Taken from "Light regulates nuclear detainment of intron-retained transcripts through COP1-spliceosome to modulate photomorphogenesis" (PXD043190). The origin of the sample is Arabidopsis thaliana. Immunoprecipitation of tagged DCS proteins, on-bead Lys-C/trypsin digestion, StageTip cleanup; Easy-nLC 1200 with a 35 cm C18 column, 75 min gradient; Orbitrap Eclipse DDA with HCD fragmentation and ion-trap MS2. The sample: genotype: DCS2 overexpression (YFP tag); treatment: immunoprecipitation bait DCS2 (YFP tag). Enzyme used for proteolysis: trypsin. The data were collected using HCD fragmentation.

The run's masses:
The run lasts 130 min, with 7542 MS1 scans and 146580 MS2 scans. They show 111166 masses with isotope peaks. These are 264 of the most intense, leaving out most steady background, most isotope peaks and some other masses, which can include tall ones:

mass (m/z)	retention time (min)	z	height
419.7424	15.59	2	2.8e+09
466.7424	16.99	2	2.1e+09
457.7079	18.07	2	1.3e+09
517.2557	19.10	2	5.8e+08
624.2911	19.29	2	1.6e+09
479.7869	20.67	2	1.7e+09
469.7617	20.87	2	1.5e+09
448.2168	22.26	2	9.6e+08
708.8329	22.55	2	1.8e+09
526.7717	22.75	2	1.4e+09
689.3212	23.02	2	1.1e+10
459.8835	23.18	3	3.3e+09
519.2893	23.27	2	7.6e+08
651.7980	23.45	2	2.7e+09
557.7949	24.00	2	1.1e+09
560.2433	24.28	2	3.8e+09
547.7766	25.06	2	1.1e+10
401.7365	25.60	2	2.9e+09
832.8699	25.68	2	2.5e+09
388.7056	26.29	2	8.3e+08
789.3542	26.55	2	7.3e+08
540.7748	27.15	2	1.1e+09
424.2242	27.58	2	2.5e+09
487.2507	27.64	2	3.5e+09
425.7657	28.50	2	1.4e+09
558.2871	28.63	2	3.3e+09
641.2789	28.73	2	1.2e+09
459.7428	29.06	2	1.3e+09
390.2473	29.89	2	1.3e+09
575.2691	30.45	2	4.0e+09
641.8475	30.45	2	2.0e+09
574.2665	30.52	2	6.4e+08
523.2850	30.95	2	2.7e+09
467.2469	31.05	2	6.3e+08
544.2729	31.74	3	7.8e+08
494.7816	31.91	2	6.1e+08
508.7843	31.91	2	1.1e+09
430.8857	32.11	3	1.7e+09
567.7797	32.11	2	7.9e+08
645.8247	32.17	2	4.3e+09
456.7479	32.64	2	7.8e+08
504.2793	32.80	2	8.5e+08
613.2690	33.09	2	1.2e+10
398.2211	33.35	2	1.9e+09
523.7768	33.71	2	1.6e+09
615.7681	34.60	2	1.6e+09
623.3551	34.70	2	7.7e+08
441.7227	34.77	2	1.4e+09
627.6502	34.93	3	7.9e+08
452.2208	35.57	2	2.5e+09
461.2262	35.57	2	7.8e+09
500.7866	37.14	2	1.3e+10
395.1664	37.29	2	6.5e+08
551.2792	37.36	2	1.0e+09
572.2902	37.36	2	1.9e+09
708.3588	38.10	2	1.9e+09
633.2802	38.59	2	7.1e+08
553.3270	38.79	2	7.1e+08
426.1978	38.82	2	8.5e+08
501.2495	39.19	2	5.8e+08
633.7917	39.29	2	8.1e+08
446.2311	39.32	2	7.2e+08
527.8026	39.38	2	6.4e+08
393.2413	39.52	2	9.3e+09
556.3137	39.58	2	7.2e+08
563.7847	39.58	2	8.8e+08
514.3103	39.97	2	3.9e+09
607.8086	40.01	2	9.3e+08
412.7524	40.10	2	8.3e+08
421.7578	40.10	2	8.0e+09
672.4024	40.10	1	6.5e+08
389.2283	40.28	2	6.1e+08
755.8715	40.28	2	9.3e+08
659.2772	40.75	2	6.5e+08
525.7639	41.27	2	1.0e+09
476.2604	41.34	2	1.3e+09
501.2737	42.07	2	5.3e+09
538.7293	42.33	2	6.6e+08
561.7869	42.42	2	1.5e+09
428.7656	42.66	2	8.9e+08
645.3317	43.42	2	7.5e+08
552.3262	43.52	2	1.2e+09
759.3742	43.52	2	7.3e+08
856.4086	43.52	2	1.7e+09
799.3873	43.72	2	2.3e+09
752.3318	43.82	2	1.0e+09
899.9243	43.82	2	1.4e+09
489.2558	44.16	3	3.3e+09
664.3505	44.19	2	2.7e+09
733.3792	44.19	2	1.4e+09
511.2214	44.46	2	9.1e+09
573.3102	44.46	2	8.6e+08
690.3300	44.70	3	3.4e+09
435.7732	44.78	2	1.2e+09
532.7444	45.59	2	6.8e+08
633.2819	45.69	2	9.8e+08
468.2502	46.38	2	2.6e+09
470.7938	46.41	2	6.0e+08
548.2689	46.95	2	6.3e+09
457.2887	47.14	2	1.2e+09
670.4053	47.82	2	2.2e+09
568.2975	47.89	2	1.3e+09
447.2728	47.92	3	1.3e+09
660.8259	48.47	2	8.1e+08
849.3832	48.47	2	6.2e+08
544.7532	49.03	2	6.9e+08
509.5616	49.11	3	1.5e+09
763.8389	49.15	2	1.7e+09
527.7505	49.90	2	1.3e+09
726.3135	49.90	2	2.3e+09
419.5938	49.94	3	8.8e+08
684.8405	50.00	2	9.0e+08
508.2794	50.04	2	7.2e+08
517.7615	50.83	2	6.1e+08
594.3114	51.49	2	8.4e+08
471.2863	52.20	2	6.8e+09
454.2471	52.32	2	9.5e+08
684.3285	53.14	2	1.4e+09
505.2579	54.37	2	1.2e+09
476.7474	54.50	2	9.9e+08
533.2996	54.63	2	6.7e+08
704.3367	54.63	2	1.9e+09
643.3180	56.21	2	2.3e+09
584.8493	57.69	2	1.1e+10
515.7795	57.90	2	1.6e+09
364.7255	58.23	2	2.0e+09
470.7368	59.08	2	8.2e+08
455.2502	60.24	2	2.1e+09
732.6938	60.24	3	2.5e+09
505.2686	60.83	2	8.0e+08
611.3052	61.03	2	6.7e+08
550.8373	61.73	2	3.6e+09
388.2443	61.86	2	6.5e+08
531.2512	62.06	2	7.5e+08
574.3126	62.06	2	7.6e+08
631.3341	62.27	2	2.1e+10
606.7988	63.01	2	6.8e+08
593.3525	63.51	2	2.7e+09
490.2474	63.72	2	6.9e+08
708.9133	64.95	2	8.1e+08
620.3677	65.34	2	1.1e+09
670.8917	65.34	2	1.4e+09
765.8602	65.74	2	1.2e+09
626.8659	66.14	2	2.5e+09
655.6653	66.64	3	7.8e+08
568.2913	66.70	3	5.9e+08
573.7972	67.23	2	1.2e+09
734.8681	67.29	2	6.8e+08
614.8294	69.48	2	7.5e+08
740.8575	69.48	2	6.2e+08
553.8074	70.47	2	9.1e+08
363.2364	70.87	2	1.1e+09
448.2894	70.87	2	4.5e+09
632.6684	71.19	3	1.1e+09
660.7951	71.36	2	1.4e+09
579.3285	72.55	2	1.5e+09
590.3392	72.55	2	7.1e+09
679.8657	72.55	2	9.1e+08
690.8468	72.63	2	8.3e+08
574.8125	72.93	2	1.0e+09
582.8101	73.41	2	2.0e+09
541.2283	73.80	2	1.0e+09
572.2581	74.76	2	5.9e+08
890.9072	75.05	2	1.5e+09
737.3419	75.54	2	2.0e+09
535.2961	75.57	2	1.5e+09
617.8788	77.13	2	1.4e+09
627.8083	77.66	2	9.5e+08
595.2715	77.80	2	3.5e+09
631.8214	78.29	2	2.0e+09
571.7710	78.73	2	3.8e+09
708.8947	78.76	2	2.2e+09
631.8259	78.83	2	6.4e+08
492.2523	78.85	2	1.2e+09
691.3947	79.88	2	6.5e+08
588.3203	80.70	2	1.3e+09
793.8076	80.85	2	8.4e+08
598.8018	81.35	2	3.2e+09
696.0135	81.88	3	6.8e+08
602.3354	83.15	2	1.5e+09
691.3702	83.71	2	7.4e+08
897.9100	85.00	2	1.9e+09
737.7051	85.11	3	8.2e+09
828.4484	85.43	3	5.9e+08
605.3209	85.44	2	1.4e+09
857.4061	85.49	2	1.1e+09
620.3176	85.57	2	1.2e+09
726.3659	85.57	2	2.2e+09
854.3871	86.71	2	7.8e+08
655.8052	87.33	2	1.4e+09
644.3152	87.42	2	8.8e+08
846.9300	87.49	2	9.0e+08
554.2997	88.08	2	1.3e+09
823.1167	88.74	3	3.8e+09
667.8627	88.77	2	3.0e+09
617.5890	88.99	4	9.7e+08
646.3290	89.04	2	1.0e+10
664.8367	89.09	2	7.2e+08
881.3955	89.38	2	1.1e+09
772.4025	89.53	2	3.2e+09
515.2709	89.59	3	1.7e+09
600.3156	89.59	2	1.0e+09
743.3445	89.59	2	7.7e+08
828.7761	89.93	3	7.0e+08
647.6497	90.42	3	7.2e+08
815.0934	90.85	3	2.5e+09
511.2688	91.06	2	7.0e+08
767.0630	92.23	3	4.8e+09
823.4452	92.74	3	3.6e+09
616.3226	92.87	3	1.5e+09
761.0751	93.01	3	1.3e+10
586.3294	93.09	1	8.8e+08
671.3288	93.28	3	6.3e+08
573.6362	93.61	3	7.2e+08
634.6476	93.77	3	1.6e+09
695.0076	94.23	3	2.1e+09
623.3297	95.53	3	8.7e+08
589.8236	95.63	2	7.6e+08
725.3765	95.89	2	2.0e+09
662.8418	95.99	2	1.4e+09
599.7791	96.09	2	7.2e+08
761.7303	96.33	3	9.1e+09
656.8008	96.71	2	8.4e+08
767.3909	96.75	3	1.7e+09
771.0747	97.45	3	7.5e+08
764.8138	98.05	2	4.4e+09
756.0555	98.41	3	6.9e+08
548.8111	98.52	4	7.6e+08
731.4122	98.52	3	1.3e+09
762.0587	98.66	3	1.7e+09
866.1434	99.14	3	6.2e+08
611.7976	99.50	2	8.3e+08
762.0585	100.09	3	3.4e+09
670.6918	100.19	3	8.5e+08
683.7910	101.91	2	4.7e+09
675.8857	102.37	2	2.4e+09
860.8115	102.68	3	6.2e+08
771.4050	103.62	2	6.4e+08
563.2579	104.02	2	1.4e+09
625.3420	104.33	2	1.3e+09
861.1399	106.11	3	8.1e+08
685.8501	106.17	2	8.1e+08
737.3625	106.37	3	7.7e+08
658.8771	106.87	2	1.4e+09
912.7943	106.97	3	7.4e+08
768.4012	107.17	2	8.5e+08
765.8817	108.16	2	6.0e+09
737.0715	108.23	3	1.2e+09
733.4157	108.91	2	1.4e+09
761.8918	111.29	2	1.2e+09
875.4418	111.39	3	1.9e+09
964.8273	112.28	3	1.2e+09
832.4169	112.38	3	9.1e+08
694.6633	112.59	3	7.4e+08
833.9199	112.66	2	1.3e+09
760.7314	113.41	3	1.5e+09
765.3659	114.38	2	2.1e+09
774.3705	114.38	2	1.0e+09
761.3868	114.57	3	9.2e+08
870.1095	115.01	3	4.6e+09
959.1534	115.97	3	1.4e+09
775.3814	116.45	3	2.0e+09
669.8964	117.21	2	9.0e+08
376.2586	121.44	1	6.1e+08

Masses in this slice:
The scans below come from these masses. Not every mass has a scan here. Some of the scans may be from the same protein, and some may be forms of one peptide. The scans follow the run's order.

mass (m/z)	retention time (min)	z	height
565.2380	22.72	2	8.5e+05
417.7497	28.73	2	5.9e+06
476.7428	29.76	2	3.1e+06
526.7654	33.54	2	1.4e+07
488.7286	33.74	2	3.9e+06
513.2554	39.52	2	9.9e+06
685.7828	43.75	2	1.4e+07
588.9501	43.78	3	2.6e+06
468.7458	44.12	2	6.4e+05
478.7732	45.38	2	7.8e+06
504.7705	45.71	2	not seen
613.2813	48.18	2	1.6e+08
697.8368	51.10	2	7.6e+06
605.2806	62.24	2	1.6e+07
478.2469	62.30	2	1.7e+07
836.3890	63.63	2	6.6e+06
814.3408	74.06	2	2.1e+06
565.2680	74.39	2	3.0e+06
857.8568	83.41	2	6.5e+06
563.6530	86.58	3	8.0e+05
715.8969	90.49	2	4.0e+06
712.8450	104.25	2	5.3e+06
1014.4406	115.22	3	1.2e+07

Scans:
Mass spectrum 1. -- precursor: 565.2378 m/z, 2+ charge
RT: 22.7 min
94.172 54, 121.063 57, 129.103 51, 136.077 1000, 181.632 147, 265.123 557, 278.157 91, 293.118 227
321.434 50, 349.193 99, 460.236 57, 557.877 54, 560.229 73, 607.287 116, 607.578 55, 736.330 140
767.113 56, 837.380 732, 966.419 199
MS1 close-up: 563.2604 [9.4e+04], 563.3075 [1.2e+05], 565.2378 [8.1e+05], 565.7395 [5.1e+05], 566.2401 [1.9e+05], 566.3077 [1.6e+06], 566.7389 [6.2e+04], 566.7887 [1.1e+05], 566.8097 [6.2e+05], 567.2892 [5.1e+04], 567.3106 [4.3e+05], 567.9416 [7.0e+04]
Peak identities:
  278.157 y2
  349.193 y3
  607.287 y5
  736.330 y6
  837.380 y7
  966.419 y8
  293.118 b2
  129.103 y1-H2O
  460.236 y4-H2O
  265.123 a2
  136.077 Imm-Y
Interpretation: YETEEEAMK - near certain, 99%
Protein: Organelle RRM domain-containing protein 6, chloroplastic (ORRM6, Q9FX45)

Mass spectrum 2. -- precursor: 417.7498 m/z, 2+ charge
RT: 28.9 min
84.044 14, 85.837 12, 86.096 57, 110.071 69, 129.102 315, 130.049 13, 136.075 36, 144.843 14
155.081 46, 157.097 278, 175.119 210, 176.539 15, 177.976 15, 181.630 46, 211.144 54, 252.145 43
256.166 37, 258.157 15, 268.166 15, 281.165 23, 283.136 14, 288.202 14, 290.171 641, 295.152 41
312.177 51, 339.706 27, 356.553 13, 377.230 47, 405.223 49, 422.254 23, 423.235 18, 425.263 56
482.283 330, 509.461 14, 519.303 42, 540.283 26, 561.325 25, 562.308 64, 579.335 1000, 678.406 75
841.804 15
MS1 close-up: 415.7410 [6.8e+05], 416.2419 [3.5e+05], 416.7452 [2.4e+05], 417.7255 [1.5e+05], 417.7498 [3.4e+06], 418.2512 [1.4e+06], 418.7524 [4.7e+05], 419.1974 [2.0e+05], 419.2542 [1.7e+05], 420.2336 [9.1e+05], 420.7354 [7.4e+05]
Peak identities:
  175.119 y1
  312.177 y2
  425.263 y3
  482.283 y4
  579.335 y5
  290.171 y5^2
  678.406 y6
  339.706 y6^2
  157.097 b2
  256.166 b3
  295.152 y2-NH3
  562.308 y5-NH3
  129.102 a2
  155.081 int(PG)
  268.166 int(PGL)
  405.223 int(PGLH)
  86.096 Imm-L/I
  110.071 Imm-H
Interpretation: GVVPGLHR - near certain, 99%
Protein: Mitochondrial uncoupling protein 1 (PUMP1, O81845)

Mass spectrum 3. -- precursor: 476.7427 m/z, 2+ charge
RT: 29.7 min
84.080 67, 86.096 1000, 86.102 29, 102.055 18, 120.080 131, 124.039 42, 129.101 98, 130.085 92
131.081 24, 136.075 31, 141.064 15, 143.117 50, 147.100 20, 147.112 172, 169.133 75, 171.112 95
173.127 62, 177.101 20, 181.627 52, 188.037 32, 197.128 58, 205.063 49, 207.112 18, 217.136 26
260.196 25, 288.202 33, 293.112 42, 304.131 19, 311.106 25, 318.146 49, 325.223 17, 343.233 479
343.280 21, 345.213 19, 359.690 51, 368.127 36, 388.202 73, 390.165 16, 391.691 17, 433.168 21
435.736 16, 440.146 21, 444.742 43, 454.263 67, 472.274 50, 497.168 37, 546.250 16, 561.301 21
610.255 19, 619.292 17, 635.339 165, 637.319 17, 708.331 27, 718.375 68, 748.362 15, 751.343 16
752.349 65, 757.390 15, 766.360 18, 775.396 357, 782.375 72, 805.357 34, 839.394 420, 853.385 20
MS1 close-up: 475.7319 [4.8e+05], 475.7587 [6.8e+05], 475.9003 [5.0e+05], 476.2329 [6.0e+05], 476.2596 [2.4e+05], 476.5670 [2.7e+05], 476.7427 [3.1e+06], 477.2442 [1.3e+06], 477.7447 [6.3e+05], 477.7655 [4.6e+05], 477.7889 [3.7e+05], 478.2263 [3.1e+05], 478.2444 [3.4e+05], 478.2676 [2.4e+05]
Peak identities:
  147.112 y1
  343.233 y3
  472.274 y4
  635.339 y5
  782.375 y6
  391.691 y6^2
  839.394 y7
  171.112 b2
  318.146 b3
  610.255 b5
  129.101 y1-H2O
  130.085 y1-NH3
  325.223 y3-H2O
  454.263 y4-H2O
  718.375 y6-CH4SO
  359.690 y6-CH4SO^2
  775.396 y7-CH4SO
  546.250 b5-CH4SO
  143.117 a2
  444.742 precursor-CH4SO^2
  169.133 int(PV-CO)
  197.128 int(PV)
  205.063 int(GM[Oxidation])
  293.112 int(YE)
  311.106 int(M[Oxidation]Y)
  368.127 int(GM[Oxidation]Y)
  390.165 int(YEP)
  440.146 int(M[Oxidation]YE)
  497.168 int(GM[Oxidation]YE)
  84.080 Imm-K-NH3
  86.096 Imm-L/I
  102.055 Imm-E
  136.075 Imm-Y
Interpretation: IGM[Oxidation]YEPVK - near certain, 99%
Protein: Mitochondrial uncoupling protein 1 (PUMP1, O81845)

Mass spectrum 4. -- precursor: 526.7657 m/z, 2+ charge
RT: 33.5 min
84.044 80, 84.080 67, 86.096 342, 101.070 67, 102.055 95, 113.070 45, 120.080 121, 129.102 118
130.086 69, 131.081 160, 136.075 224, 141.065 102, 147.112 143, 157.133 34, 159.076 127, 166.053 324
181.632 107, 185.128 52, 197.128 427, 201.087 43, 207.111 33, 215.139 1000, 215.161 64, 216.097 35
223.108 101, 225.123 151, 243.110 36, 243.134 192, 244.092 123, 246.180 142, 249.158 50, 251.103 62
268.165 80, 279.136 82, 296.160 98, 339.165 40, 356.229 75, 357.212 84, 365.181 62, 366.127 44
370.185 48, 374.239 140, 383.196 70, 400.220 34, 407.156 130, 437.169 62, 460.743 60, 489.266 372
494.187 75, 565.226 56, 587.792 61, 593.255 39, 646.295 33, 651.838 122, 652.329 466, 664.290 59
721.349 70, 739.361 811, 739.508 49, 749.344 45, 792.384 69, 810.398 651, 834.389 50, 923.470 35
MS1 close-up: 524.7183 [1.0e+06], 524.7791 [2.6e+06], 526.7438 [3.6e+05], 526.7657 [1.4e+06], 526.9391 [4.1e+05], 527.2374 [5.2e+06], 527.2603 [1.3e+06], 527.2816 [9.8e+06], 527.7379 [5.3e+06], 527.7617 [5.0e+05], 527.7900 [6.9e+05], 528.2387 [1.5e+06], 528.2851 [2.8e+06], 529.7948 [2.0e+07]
Peak identities:
  147.112 y1
  246.180 y2
  374.239 y3
  489.266 y4
  652.329 y5
  739.361 y6
  370.185 y6^2
  810.398 y7
  243.134 b2
  129.102 y1-H2O
  130.086 y1-NH3
  356.229 y3-H2O
  357.212 y3-NH3
  721.349 y6-H2O
  792.384 y7-H2O
  225.123 b2-H2O
  296.160 b3-H2O
  383.196 b4-H2O
  102.055 a1
  215.139 a2
  131.081 int(AS-CO)
  141.065 int(AS-H2O)
  157.133 int(LA-CO)
  159.076 int(AS)
  185.128 int(LA)
  216.097 int(DQ-CO)
  223.108 int(SY-CO)
  244.092 int(DQ)
  251.103 int(SY)
  366.127 int(SYD)
  407.156 int(YDQ)
  437.169 int(ASYD)
  494.187 int(SYDQ)
  84.044 Imm-E-H2O
  84.080 Imm-K-NH3
  86.096 Imm-L/I
  101.070 Imm-Q
  136.075 Imm-Y
Interpretation: ELASYDQVK - near certain, 99%
Protein: Mitochondrial uncoupling protein 1 (PUMP1, O81845)

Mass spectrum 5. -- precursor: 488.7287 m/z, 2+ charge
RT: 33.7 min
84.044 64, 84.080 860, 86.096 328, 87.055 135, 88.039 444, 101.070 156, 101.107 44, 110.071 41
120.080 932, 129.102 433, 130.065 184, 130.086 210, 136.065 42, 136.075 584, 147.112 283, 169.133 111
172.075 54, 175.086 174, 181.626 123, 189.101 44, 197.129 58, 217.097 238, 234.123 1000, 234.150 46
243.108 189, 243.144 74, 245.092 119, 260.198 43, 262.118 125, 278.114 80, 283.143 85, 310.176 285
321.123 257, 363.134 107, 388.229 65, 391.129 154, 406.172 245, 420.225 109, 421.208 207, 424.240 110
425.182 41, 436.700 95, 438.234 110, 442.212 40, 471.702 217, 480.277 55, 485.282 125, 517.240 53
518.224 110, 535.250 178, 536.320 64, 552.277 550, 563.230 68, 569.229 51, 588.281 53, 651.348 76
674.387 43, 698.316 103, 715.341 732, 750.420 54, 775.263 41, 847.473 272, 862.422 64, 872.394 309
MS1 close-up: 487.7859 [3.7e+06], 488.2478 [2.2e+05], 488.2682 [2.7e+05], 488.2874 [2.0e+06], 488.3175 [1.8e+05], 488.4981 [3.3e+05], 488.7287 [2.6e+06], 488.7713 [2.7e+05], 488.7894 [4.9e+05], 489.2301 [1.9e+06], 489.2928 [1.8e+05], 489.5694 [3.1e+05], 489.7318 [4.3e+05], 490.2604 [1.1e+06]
Peak identities:
  147.112 y1
  310.176 y2
  438.234 y3
  552.277 y4
  715.341 y5
  262.118 b2
  425.182 b3
  129.102 y1-H2O
  130.086 y1-NH3
  420.225 y3-H2O
  421.208 y3-NH3
  535.250 y4-NH3
  698.316 y5-NH3
  245.092 b2-NH3
  87.055 a1
  234.123 a2
  243.108 int(NQ)
  278.114 int(YN)
  406.172 int(YNQ)
  84.044 Imm-Q-NH3
  84.080 Imm-K-NH3
  101.070 Imm-Q
  101.107 Imm-K
  120.080 Imm-F
  136.075 Imm-Y
Interpretation: NFYNQYK - near certain, 99%
Protein: Succinate dehydrogenase [ubiquinone] iron-sulfur subunit 1, mitochondrial (SDH2-1, Q8LBZ7) (or a close relative)

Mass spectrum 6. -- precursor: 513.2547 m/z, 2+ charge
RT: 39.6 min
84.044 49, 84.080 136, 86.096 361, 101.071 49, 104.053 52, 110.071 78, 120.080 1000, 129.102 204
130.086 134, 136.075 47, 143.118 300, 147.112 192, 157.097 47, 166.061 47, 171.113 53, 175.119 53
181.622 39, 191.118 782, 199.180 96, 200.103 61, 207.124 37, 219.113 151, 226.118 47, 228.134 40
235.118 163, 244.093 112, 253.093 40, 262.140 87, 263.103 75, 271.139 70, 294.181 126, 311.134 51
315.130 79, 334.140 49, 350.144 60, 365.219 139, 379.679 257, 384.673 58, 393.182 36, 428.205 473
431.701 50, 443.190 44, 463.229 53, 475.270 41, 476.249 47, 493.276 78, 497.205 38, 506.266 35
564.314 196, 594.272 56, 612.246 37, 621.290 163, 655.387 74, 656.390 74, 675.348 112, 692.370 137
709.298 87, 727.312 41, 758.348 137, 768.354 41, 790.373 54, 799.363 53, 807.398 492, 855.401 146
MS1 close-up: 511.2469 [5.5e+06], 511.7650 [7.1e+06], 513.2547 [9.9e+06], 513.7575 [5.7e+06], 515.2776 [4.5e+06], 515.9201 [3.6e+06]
Peak identities:
  147.112 y1
  294.181 y2
  365.219 y3
  493.276 y4
  564.314 y5
  692.370 y6
  807.398 y7
  219.113 b2
  334.140 b3
  129.102 y1-H2O
  130.086 y1-NH3
  475.270 y4-H2O
  476.249 y4-NH3
  675.348 y6-NH3
  790.373 y7-NH3
  191.118 a2
  200.103 int(QA)
  244.093 int(DQ)
  263.103 int(FD)
  271.139 int(AQA)
  315.130 int(DQA)
  443.190 int(DQAQ)
  84.044 Imm-Q-NH3
  84.080 Imm-K-NH3
  101.071 Imm-Q
  120.080 Imm-F
Interpretation: AFDQAQAFK - near certain, 99%
Protein: Signal recognition particle subunit SRP54 3 (SRP-54C, P49967)

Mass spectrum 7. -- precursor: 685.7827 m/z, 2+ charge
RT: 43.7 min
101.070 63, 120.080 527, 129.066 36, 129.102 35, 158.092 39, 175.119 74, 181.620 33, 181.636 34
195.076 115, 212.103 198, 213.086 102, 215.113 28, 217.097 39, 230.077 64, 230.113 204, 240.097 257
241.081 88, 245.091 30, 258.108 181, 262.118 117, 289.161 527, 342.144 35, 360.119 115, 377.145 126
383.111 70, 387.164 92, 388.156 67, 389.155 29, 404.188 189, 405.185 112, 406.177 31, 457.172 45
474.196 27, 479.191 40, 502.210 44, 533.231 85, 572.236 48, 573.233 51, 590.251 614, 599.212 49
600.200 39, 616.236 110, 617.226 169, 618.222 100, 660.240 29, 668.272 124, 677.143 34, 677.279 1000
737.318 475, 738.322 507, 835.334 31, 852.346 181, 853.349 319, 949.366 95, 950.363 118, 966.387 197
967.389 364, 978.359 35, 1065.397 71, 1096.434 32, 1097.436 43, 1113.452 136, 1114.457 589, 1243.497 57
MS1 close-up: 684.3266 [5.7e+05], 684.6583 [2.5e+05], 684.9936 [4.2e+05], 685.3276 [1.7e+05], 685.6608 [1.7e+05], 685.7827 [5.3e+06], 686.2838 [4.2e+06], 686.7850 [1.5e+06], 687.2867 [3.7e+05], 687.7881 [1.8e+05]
Peak identities:
  175.119 y1
  289.161 y3
  404.188 y4
  533.231 y5
  590.251 y6
  737.318 y7
  852.346 y8
  966.387 y9
  1113.452 y10
  258.108 b2
  158.092 y1-NH3
  215.113 y2-NH3
  572.236 y6-H2O
  1096.434 y10-NH3
  240.097 b2-H2O
  241.081 b2-NH3
  387.164 b3-H2O
  616.236 b5-H2O
  949.366 b8-H2O
  101.070 a1
  230.113 a2
  230.077 int(ND)
  262.118 int(FN)
  377.145 int(FND)
  120.080 Imm-F
  1097.436 y10-NH3 iso1
Interpretation: QEFNDFGEDGGR - near certain, 99%
Protein: HR-like lesion-inducing protein-like protein (AN1_LOCUS18086, A0A654FP79)

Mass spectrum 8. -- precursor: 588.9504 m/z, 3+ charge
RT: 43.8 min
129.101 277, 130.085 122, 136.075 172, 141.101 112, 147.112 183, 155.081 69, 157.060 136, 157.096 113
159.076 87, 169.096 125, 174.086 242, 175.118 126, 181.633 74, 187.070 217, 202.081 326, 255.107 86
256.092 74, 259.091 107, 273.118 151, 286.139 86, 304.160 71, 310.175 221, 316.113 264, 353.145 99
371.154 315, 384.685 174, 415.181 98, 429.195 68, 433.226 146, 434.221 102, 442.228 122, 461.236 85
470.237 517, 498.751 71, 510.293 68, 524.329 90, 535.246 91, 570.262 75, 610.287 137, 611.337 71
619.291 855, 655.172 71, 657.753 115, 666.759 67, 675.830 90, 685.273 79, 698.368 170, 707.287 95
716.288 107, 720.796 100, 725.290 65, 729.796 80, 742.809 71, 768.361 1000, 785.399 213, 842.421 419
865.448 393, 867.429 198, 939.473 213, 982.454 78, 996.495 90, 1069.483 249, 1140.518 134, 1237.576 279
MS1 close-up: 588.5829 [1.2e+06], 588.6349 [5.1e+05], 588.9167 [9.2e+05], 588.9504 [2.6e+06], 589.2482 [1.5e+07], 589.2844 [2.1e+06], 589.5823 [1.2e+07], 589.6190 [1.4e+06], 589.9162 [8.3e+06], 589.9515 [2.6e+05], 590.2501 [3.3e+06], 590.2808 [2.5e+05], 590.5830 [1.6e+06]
Peak identities:
  175.118 y1
  304.160 y2
  570.262 y4
  768.361 y6
  384.685 y6^2
  867.429 y7
  434.221 y7^2
  982.454 y8
  1069.483 y9
  535.246 y9^2
  1140.518 y10
  1237.576 y11
  619.291 y11^2
  675.830 y12^2
  157.096 b2
  286.139 b3
  415.181 b4
  610.287 y11-H2O^2
  129.101 a2
  316.113 int(GEE)
  371.154 int(PASD)
  429.195 int(GEEL)
Interpretation: VGEELPASDVPTHEER - near certain, 99%
Protein: ARF guanine-nucleotide exchange factor GNL1 (GNL1, Q9FLY5)

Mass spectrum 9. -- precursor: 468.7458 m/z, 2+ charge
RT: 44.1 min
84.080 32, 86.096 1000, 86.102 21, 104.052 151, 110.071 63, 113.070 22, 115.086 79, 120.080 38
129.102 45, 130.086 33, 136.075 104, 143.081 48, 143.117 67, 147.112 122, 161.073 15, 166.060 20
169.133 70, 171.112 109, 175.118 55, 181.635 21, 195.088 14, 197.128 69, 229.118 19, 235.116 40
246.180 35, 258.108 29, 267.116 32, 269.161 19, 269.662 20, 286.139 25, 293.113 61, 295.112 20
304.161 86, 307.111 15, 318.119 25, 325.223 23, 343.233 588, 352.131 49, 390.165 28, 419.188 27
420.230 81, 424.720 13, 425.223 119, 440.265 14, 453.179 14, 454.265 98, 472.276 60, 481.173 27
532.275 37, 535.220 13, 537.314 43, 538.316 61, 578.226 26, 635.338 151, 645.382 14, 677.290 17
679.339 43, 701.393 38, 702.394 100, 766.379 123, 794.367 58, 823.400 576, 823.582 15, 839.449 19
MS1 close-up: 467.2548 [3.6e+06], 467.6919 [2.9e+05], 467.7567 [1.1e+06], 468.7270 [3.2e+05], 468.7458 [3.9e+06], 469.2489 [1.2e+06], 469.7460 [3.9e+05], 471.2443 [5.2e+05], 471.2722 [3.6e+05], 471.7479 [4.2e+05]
Against scan 3, this peptide measures about 15.99 Da lighter. Recurring here: that scan's b2, y1, y3, y4 and y5. Moved by the same mass: that scan's y6 to 766.379, y7 to 823.400.
Peak identities:
  147.112 y1
  246.180 y2
  343.233 y3
  472.276 y4
  635.338 y5
  766.379 y6
  823.400 y7
  171.112 b2
  129.102 y1-H2O
  130.086 y1-NH3
  325.223 y3-H2O
  454.265 y4-H2O
  143.117 a2
  169.133 int(PV-CO)
  197.128 int(PV)
  267.116 int(MY-CO)
  293.113 int(YE)
  295.112 int(MY)
  352.131 int(GMY)
  390.165 int(YEP)
  481.173 int(GMYE)
  84.080 Imm-K-NH3
  86.096 Imm-L/I
  104.052 Imm-M
  136.075 Imm-Y
Interpretation: IGMYEPVK - near certain, 99%
Protein: Mitochondrial uncoupling protein 1 (PUMP1, O81845)

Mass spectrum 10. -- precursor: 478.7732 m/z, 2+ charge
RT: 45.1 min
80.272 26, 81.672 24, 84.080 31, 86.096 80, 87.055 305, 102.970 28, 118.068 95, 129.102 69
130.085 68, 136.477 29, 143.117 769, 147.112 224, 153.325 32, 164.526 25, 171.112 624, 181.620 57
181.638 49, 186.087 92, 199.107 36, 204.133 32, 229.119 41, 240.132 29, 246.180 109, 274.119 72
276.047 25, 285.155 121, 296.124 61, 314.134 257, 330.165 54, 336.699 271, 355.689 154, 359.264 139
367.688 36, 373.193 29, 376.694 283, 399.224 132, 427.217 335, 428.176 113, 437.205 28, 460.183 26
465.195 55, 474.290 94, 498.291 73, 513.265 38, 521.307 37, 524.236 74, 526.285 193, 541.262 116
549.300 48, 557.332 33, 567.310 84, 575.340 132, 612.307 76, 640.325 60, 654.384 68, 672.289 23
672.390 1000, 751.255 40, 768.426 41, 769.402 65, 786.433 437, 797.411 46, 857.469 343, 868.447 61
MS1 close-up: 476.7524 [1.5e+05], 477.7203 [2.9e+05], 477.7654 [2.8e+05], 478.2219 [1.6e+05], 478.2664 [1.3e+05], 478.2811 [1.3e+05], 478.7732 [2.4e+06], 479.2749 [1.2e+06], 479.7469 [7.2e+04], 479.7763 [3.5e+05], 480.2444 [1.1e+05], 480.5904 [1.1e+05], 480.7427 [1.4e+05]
Peak identities:
  147.112 y1
  246.180 y2
  359.264 y3
  474.290 y4
  575.340 y5
  672.390 y6
  336.699 y6^2
  786.433 y7
  857.469 y8
  171.112 b2
  285.155 b3
  129.102 y1-H2O
  130.085 y1-NH3
  557.332 y5-H2O
  654.384 y6-H2O
  768.426 y7-H2O
  769.402 y7-NH3
  143.117 a2
  186.087 int(AN)
  199.107 int(PT)
  229.119 int(DL)
  296.124 int(PTD-H2O)
  314.134 int(PTD)
  330.165 int(TDL)
  427.217 int(PTDL)
  428.176 int(NPTD)
  526.285 int(PTDLV)
  84.080 Imm-K-NH3
  86.096 Imm-L/I
  87.055 Imm-N
Interpretation: VANPTDLVK - near certain, 99%
Protein: Mitochondrial uncoupling protein 1 (PUMP1, O81845) (or a close relative)

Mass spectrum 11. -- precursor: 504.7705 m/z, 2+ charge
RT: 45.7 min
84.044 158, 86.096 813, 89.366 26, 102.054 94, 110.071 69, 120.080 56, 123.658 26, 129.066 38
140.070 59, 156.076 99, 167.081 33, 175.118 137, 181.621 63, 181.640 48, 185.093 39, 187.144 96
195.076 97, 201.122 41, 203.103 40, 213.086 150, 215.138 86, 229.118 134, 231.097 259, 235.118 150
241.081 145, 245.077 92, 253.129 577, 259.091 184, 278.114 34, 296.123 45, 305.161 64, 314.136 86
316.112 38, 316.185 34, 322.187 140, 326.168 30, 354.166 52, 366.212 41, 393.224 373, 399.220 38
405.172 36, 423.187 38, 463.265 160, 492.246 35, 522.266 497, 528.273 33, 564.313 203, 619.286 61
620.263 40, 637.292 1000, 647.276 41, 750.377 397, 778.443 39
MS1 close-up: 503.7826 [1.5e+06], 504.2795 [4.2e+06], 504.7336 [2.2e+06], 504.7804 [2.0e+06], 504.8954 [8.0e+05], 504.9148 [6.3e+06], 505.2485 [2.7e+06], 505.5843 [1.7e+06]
Peak identities:
  156.076 y1
  253.129 y2
  366.212 y3
  463.265 y4
  564.313 y5
  778.443 y7
  231.097 b2
  235.118 y2-H2O
  213.086 b2-H2O
  314.136 b3-H2O
  102.054 a1
  203.103 a2
  316.185 int(TTI)
  84.044 Imm-E-H2O
  86.096 Imm-L/I
  110.071 Imm-H
Interpretation: ETTITPLPH - near certain, 99%
Protein: Succinate dehydrogenase [ubiquinone] iron-sulfur subunit 1, mitochondrial (SDH2-1, Q8LBZ7) (or a close relative)

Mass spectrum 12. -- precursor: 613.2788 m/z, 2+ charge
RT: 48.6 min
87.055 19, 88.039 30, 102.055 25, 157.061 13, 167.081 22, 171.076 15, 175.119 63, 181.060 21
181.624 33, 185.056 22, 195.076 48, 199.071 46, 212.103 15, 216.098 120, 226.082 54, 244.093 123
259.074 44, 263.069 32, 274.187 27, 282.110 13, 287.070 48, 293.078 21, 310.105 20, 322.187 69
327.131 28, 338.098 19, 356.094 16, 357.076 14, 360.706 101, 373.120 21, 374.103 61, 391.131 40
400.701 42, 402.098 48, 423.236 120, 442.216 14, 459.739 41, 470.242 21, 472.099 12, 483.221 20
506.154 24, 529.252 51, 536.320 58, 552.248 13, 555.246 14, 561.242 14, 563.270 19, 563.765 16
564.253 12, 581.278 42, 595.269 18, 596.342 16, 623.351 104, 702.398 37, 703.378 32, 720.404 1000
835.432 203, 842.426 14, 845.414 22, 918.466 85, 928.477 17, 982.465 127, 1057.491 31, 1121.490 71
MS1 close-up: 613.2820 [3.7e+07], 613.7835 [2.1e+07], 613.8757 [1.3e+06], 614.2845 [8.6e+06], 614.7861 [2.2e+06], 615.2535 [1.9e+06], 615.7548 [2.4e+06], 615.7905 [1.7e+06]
Peak identities:
  175.119 y1
  322.187 y2
  423.236 y3
  536.320 y4
  623.351 y5
  720.404 y6
  360.706 y6^2
  835.432 y7
  982.465 y8
  244.093 b2
  391.131 b3
  506.154 b4
  702.398 y6-H2O
  703.378 y6-NH3
  918.466 y8-CH4SO
  483.221 y8-NH3^2
  226.082 b2-H2O
  327.131 b3-CH4SO
  373.120 b3-H2O
  374.103 b3-NH3
  87.055 a1
  216.098 a2
  581.278 precursor-CH4SO^2
  263.069 int(M[Oxidation]D)
  88.039 Imm-D
  102.055 Imm-E
Interpretation: NEM[Oxidation]DPSLTFR - near certain, 99%
Protein: Succinate dehydrogenase [ubiquinone] iron-sulfur subunit 1, mitochondrial (SDH2-1, Q8LBZ7) (or a close relative)

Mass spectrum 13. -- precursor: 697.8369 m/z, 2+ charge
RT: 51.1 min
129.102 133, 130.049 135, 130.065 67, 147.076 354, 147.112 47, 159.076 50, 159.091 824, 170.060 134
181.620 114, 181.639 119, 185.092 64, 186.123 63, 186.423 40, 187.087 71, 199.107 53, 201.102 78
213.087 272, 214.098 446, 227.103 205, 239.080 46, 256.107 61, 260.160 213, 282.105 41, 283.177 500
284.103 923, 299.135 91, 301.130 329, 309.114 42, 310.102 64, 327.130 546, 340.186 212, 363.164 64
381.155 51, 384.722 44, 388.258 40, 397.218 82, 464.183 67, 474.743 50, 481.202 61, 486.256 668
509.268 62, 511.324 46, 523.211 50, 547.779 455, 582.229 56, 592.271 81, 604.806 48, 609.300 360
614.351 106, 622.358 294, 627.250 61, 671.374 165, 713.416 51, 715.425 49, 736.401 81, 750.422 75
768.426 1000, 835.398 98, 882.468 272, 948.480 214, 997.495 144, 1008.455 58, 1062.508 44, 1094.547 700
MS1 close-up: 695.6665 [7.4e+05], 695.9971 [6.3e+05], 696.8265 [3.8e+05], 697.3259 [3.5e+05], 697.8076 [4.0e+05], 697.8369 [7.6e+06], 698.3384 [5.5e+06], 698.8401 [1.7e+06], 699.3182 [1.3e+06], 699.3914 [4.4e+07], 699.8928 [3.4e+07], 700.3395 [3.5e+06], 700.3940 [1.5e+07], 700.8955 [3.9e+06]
Peak identities:
  147.076 y1
  260.160 y2
  486.256 y4
  614.351 y5
  671.374 y6
  768.426 y7
  882.468 y8
  997.495 y9
  1094.547 y10
  547.779 y10^2
  604.806 y11^2
  301.130 b2
  627.250 b5
  130.049 y1-NH3
  750.422 y7-H2O
  284.103 b2-NH3
  381.155 b3-NH3
  185.092 int(PD-CO)
  186.123 int(GK)
  199.107 int(PE-CO)
  213.087 int(PD)
  227.103 int(PE)
  283.177 int(PGK)
  327.130 int(NPD)
  340.186 int(PEL)
  397.218 int(NPGK)
  481.202 int(PDNPG)
  609.300 int(PDNPGK)
  622.358 int(PGKPEL)
  159.091 Imm-W
Interpretation: WNPDNPGKPELQ - near certain, 99%
Protein: Succinate dehydrogenase [ubiquinone] iron-sulfur subunit 1, mitochondrial (SDH2-1, Q8LBZ7) (or a close relative)

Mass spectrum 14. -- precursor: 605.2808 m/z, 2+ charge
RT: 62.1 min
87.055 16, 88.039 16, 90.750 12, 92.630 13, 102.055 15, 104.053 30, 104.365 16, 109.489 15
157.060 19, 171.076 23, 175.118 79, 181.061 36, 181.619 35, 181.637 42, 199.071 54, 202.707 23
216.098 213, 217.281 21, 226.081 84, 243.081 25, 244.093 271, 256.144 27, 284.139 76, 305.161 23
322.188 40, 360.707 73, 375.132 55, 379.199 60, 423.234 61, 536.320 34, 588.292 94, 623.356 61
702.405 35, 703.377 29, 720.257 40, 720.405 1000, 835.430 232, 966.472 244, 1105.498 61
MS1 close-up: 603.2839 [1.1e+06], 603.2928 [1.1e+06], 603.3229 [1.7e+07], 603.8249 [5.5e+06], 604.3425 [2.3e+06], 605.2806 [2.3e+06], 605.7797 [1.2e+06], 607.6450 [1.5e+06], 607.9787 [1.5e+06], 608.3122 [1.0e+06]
Against scan 12, the neutral mass is about 16.00 Da lighter. The peaks in common include scan 12's y1, y2, y3, y4, y5, y6, y6^2 and y7. Moved by the same mass: that scan's b3 to 375.132, y8 to 966.472.
Peak identities:
  175.118 y1
  322.188 y2
  423.234 y3
  536.320 y4
  623.356 y5
  720.405 y6
  360.707 y6^2
  835.430 y7
  966.472 y8
  244.093 b2
  375.132 b3
  305.161 y2-NH3
  703.377 y6-NH3
  226.081 b2-H2O
  87.055 a1
  216.098 a2
  88.039 Imm-D
  102.055 Imm-E
  104.053 Imm-M
Interpretation: NEMDPSLTFR - near certain, 99%
Protein: Succinate dehydrogenase [ubiquinone] iron-sulfur subunit 1, mitochondrial (SDH2-1, Q8LBZ7) (or a close relative)

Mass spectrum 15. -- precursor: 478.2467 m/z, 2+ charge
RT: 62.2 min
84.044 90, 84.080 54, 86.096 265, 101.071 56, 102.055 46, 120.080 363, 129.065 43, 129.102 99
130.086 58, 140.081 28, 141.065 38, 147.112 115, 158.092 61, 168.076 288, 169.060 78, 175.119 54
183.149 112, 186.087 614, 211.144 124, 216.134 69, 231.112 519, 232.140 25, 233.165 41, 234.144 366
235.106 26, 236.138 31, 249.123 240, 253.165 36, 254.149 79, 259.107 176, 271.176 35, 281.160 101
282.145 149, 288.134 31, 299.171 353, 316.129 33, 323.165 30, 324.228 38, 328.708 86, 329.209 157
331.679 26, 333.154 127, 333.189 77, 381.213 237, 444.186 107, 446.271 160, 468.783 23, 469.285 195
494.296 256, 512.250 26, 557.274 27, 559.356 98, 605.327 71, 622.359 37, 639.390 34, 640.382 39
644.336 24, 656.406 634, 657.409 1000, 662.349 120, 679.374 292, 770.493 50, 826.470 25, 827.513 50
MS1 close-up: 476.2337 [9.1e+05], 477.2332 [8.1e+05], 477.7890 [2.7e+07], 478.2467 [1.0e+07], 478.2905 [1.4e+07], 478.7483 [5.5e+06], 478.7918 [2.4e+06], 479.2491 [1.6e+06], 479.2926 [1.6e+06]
Peak identities:
  147.112 y1
  234.144 y2
  381.213 y3
  494.296 y4
  622.359 y5
  679.374 y6
  129.102 y1-H2O
  130.086 y1-NH3
  216.134 y2-H2O
  605.327 y5-NH3
  662.349 y6-NH3
  331.679 y6-NH3^2
  259.107 b2-H2O
  316.129 b3-H2O
  444.186 b4-H2O
  557.274 b5-H2O
  102.055 a1
  249.123 a2
  299.171 int(GQL)
  333.154 int(FGQ)
  84.044 Imm-E-H2O
  84.080 Imm-K-NH3
  86.096 Imm-L/I
  101.071 Imm-Q
  120.080 Imm-F
Interpretation: EFGQLFSK - near certain, 99%
Protein: HR-like lesion-inducing protein-like protein (AN1_LOCUS18086, A0A654FP79)

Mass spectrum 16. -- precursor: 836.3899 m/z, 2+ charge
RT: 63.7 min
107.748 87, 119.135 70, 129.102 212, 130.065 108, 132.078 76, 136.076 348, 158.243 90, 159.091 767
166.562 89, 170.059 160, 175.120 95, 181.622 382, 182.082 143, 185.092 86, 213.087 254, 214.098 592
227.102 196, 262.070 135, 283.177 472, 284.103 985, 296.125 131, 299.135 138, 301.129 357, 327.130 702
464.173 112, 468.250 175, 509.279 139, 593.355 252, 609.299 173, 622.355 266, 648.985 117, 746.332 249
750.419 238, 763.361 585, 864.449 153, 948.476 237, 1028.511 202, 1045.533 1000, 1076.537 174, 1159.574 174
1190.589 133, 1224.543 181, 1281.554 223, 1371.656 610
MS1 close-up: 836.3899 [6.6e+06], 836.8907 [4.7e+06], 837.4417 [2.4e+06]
Relative to scan 13, the neutral mass is about 277.11 Da heavier. Recurring here: that scan's b2. Moved by the same mass: scan 13's y4 to 763.361 (y6 here), y6 to 948.476 (y8 here), y7 to 1045.533 (y9 here), y8 to 1159.574 (y10 here), y10 to 1371.656 (y12 here).
Peak identities:
  182.082 y1
  296.125 y2
  763.361 y6
  948.476 y8
  1045.533 y9
  1159.574 y10
  1371.656 y12
  301.129 b2
  746.332 y6-NH3
  1028.511 y9-NH3
  284.103 b2-NH3
  185.092 int(PD-CO)
  213.087 int(PD)
  227.102 int(PE)
  283.177 int(PGK)
  327.130 int(NPD)
  609.299 int(PDNPGK)
  622.355 int(PGKPEL)
  136.076 Imm-Y
  159.091 Imm-W
Interpretation: WNPDNPGKPELQNY - near certain, 99%
Protein: Succinate dehydrogenase [ubiquinone] iron-sulfur subunit 1, mitochondrial (SDH2-1, Q8LBZ7)

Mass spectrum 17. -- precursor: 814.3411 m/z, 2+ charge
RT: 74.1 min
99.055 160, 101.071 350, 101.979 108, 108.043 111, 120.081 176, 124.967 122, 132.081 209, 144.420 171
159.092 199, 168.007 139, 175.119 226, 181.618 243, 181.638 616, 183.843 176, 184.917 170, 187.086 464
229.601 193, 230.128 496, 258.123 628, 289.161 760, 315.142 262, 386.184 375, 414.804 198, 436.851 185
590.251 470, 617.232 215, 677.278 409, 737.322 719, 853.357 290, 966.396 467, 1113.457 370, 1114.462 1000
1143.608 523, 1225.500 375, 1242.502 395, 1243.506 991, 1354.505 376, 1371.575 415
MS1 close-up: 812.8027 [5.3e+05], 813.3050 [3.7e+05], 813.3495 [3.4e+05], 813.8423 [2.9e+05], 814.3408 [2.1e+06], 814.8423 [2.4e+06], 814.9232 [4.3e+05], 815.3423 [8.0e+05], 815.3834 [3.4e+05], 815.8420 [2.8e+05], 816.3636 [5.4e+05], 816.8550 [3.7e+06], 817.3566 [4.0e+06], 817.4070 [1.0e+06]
Against scan 7, this peptide measures about 257.12 Da heavier. Shared peaks include that scan's y1, y3, y6, y7, y9 and y10.
Peak identities:
  175.119 y1
  289.161 y3
  590.251 y6
  737.322 y7
  966.396 y9
  1113.457 y10
  1242.502 y11
  258.123 b2
  386.184 b3
  677.278 y12-NH3^2
  230.128 a2
  315.142 int(WQ)
  101.071 Imm-Q
  120.081 Imm-F
  159.092 Imm-W
Interpretation: AWQEFNDFGEDGGR - near certain, 99%
Protein: HR-like lesion-inducing protein-like protein (AN1_LOCUS18086, A0A654FP79)

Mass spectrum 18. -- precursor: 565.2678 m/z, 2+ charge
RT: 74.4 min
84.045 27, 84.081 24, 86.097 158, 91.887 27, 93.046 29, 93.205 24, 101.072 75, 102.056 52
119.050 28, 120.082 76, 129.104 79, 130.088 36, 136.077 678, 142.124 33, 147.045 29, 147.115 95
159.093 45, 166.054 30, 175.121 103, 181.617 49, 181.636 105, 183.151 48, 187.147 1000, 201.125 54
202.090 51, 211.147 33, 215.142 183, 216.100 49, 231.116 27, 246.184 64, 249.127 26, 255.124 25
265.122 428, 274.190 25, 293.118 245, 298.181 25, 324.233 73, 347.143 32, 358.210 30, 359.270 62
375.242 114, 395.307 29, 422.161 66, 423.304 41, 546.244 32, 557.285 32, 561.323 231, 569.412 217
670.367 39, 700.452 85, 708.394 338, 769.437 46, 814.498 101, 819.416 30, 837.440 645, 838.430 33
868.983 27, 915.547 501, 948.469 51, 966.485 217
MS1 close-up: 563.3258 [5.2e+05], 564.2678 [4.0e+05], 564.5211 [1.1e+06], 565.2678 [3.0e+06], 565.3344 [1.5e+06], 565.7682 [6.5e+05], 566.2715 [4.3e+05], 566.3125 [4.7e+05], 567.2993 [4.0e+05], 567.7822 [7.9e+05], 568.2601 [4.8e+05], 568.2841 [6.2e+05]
Peak identities:
  175.121 y1
  274.190 y2
  375.242 y3
  561.323 y4
  708.394 y5
  837.440 y6
  966.485 y7
  293.118 b2
  422.161 b3
  358.210 y3-NH3
  948.469 y7-H2O
  265.122 a2
  201.125 int(TV)
  84.045 Imm-E-H2O
  102.056 Imm-E
  120.082 Imm-F
  136.077 Imm-Y
  159.093 Imm-W
Interpretation: YEEFWTVR - near certain, 99%
Protein: ARF guanine-nucleotide exchange factor GNL1 (GNL1, Q9FLY5)

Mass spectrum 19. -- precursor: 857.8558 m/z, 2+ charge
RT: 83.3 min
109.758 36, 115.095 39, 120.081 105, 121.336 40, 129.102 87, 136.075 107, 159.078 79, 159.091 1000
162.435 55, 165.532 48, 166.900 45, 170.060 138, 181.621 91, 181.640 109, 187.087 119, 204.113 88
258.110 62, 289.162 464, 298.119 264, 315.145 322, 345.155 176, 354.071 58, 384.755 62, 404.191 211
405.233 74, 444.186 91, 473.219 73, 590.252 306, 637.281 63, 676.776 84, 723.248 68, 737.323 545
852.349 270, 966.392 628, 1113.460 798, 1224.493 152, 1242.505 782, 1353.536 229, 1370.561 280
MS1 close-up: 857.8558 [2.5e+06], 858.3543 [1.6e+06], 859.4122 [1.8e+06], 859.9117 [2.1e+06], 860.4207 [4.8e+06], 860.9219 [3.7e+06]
Relative to scan 17, the neutral mass is about 87.03 Da heavier. Recurring here: scan 17's y3, y6, y7, y9, y10 and y11. Shifted by that mass: that scan's b2 to 345.155 (b3 here), b3 to 473.219 (b4 here).
Peak identities:
  289.162 y3
  404.191 y4
  590.252 y6
  737.323 y7
  852.349 y8
  966.392 y9
  1113.460 y10
  1242.505 y11
  1370.561 y12
  159.078 b2
  345.155 b3
  473.219 b4
  1224.493 y11-H2O
  1353.536 y12-NH3
  676.776 y12-H2O^2
  258.110 int(QE)
  315.145 int(WQ)
  444.186 int(WQE)
  120.081 Imm-F
  159.091 Imm-W
Interpretation: SAWQEFNDFGEDGGR - near certain, 99%
Protein: HR-like lesion-inducing protein-like protein (AN1_LOCUS18086, A0A654FP79)

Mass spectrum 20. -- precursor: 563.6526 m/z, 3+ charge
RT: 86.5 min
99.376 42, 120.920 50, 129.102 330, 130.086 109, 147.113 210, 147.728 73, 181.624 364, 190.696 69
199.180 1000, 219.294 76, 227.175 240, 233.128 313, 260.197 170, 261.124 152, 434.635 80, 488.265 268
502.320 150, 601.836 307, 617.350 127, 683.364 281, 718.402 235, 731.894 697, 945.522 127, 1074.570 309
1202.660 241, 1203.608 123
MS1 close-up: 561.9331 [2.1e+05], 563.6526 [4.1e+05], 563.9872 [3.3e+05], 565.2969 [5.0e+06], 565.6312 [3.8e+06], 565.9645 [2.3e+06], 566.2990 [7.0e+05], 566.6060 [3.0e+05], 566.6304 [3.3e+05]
Peak identities:
  147.113 y1
  260.197 y2
  502.320 y4
  617.350 y5
  718.402 y6
  945.522 y8
  1074.570 y9
  1202.660 y10
  601.836 y10^2
  683.364 y11^2
  731.894 y12^2
  488.265 y12^3
  227.175 b2
  129.102 y1-H2O
  130.086 y1-NH3
  199.180 a2
  233.128 int(PY-CO)
  261.124 int(PY)
Interpretation: LLPYKENLTDELLK - near certain, 99%
Protein: ARF guanine-nucleotide exchange factor GNL1 (GNL1, Q9FLY5)

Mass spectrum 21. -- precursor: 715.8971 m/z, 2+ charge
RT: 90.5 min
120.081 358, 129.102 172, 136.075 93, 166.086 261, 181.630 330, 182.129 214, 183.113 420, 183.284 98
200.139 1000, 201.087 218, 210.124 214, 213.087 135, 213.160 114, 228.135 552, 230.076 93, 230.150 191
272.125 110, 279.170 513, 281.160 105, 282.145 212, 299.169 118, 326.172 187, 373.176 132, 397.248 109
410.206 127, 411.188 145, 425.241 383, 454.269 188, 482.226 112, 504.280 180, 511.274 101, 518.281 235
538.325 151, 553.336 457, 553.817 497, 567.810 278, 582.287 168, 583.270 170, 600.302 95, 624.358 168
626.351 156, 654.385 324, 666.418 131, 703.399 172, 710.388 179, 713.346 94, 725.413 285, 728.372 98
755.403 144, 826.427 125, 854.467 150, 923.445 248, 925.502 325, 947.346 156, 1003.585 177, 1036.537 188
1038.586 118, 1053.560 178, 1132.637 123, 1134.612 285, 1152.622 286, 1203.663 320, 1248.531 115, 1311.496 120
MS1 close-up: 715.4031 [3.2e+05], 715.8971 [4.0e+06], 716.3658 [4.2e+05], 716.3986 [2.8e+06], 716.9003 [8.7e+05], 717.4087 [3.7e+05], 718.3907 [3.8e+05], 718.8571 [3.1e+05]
Peak identities:
  166.086 y1
  279.170 y2
  703.399 y6
  1003.585 y9
  1132.637 y10
  1203.663 y11
  228.135 b2
  299.169 b3
  600.302 b6
  1053.560 b10
  1152.622 b11
  210.124 b2-H2O
  281.160 b3-H2O
  282.145 b3-NH3
  410.206 b4-H2O
  411.188 b4-NH3
  482.226 b5-NH3
  582.287 b6-H2O
  583.270 b6-NH3
  710.388 b7-H2O
  923.445 b9-NH3
  1036.537 b10-NH3
  518.281 b10-H2O^2
  1134.612 b11-H2O
  567.810 b11-H2O^2
  624.358 b12-H2O^2
  200.139 a2
  201.087 int(AE)
  213.087 int(PD)
  213.160 int(LV)
  230.150 int(TK)
  272.125 int(AEA)
  326.172 int(PDL)
  425.241 int(PDLV)
  454.269 int(KPDL)
  538.325 int(PDLVI)
  120.081 Imm-F
Interpretation: QVAEATKPDLVIF - near certain, 99%
Protein: Signal recognition particle subunit SRP54 3 (SRP-54C, P49967)

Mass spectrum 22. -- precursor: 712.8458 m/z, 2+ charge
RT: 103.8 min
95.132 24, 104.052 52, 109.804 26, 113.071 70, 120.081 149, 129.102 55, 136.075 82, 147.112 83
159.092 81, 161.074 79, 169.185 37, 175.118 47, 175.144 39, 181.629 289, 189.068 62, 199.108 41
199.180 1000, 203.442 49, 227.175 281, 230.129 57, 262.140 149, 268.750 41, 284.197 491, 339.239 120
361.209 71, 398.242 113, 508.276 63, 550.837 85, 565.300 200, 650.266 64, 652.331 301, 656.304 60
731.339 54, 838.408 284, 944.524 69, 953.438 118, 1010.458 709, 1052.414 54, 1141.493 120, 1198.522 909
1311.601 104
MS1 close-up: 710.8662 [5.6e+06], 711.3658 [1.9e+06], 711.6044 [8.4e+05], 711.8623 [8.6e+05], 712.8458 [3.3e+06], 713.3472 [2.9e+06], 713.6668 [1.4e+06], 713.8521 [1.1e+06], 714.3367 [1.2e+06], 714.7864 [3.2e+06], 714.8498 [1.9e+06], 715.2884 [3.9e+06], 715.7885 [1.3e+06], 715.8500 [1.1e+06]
Peak identities:
  147.112 y1
  262.140 y2
  361.209 y3
  508.276 y4
  565.300 y5
  652.331 y6
  838.408 y7
  953.438 y8
  1010.458 y9
  1141.493 y10
  1198.522 y11
  1311.601 y12
  656.304 y12^2
  227.175 b2
  284.197 b3
  129.102 y1-H2O
  199.180 a2
  161.074 int(GM-CO)
  189.068 int(GM)
  104.052 Imm-M
  120.081 Imm-F
  159.092 Imm-W
Interpretation: LLGMGDWSGFVDK - near certain, 99%
Protein: Signal recognition particle subunit SRP54 3 (SRP-54C, P49967)

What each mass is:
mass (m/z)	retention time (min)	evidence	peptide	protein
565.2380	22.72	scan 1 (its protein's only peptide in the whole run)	YETEEEAMK	ORRM6 (rests on one peptide)
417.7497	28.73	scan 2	GVVPGLHR	PUMP1
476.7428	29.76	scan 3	IGM[Oxidation]YEPVK	PUMP1
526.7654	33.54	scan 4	ELASYDQVK	PUMP1
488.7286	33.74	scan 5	NFYNQYK	SDH2-1 (or a close relative)
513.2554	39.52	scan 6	AFDQAQAFK	SRP-54C
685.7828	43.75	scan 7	QEFNDFGEDGGR	HR-like lesion-inducing protein-like protein (A0A654FP79)
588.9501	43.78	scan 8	VGEELPASDVPTHEER	GNL1
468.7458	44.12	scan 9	IGMYEPVK	PUMP1
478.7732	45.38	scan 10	VANPTDLVK	PUMP1 (or a close relative)
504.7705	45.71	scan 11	ETTITPLPH	SDH2-1 (or a close relative)
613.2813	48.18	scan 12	NEM[Oxidation]DPSLTFR	SDH2-1 (or a close relative)
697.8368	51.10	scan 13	WNPDNPGKPELQ	SDH2-1 (or a close relative)
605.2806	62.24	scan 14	NEMDPSLTFR	SDH2-1 (or a close relative)
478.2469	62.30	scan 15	EFGQLFSK	HR-like lesion-inducing protein-like protein (A0A654FP79)
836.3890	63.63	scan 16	WNPDNPGKPELQNY	SDH2-1
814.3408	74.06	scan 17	AWQEFNDFGEDGGR	HR-like lesion-inducing protein-like protein (A0A654FP79)
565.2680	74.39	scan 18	YEEFWTVR	GNL1
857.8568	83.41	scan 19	SAWQEFNDFGEDGGR	HR-like lesion-inducing protein-like protein (A0A654FP79)
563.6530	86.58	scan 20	LLPYKENLTDELLK	GNL1
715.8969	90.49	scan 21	QVAEATKPDLVIF	SRP-54C
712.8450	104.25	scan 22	LLGMGDWSGFVDK	SRP-54C
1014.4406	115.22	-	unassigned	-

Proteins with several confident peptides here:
- Scans 2, 3, 4, 9 and 10: 4 peptides of Mitochondrial uncoupling protein 1 (PUMP1, O81845). These scans cover residues 77-84, 93-100, 131-139 and 193-201 of its 306 residues. 1 of the peptides could also come from a close relative.
- Scans 5, 11, 12, 13, 14 and 16: 5 peptides of Succinate dehydrogenase [ubiquinone] iron-sulfur subunit 1, mitochondrial (SDH2-1, Q8LBZ7). These scans cover residues 57-70, 90-99, 132-140 and 153-159 of its 279 residues. 4 of the peptides could also come from a close relative.
- Scans 6, 21 and 22: 3 peptides of Signal recognition particle subunit SRP54 3 (SRP-54C, P49967). These scans cover residues 207-219, 229-237 and 294-306 of its 495 residues.
- Scans 7, 15, 17 and 19: 4 peptides of HR-like lesion-inducing protein-like protein (AN1_LOCUS18086, A0A654FP79). These scans cover residues 19-33 and 114-121 of its 158 residues.
- Scans 8, 18 and 20: 3 peptides of ARF guanine-nucleotide exchange factor GNL1 (GNL1, Q9FLY5). These scans cover residues 518-541 and 1081-1094 of its 1443 residues.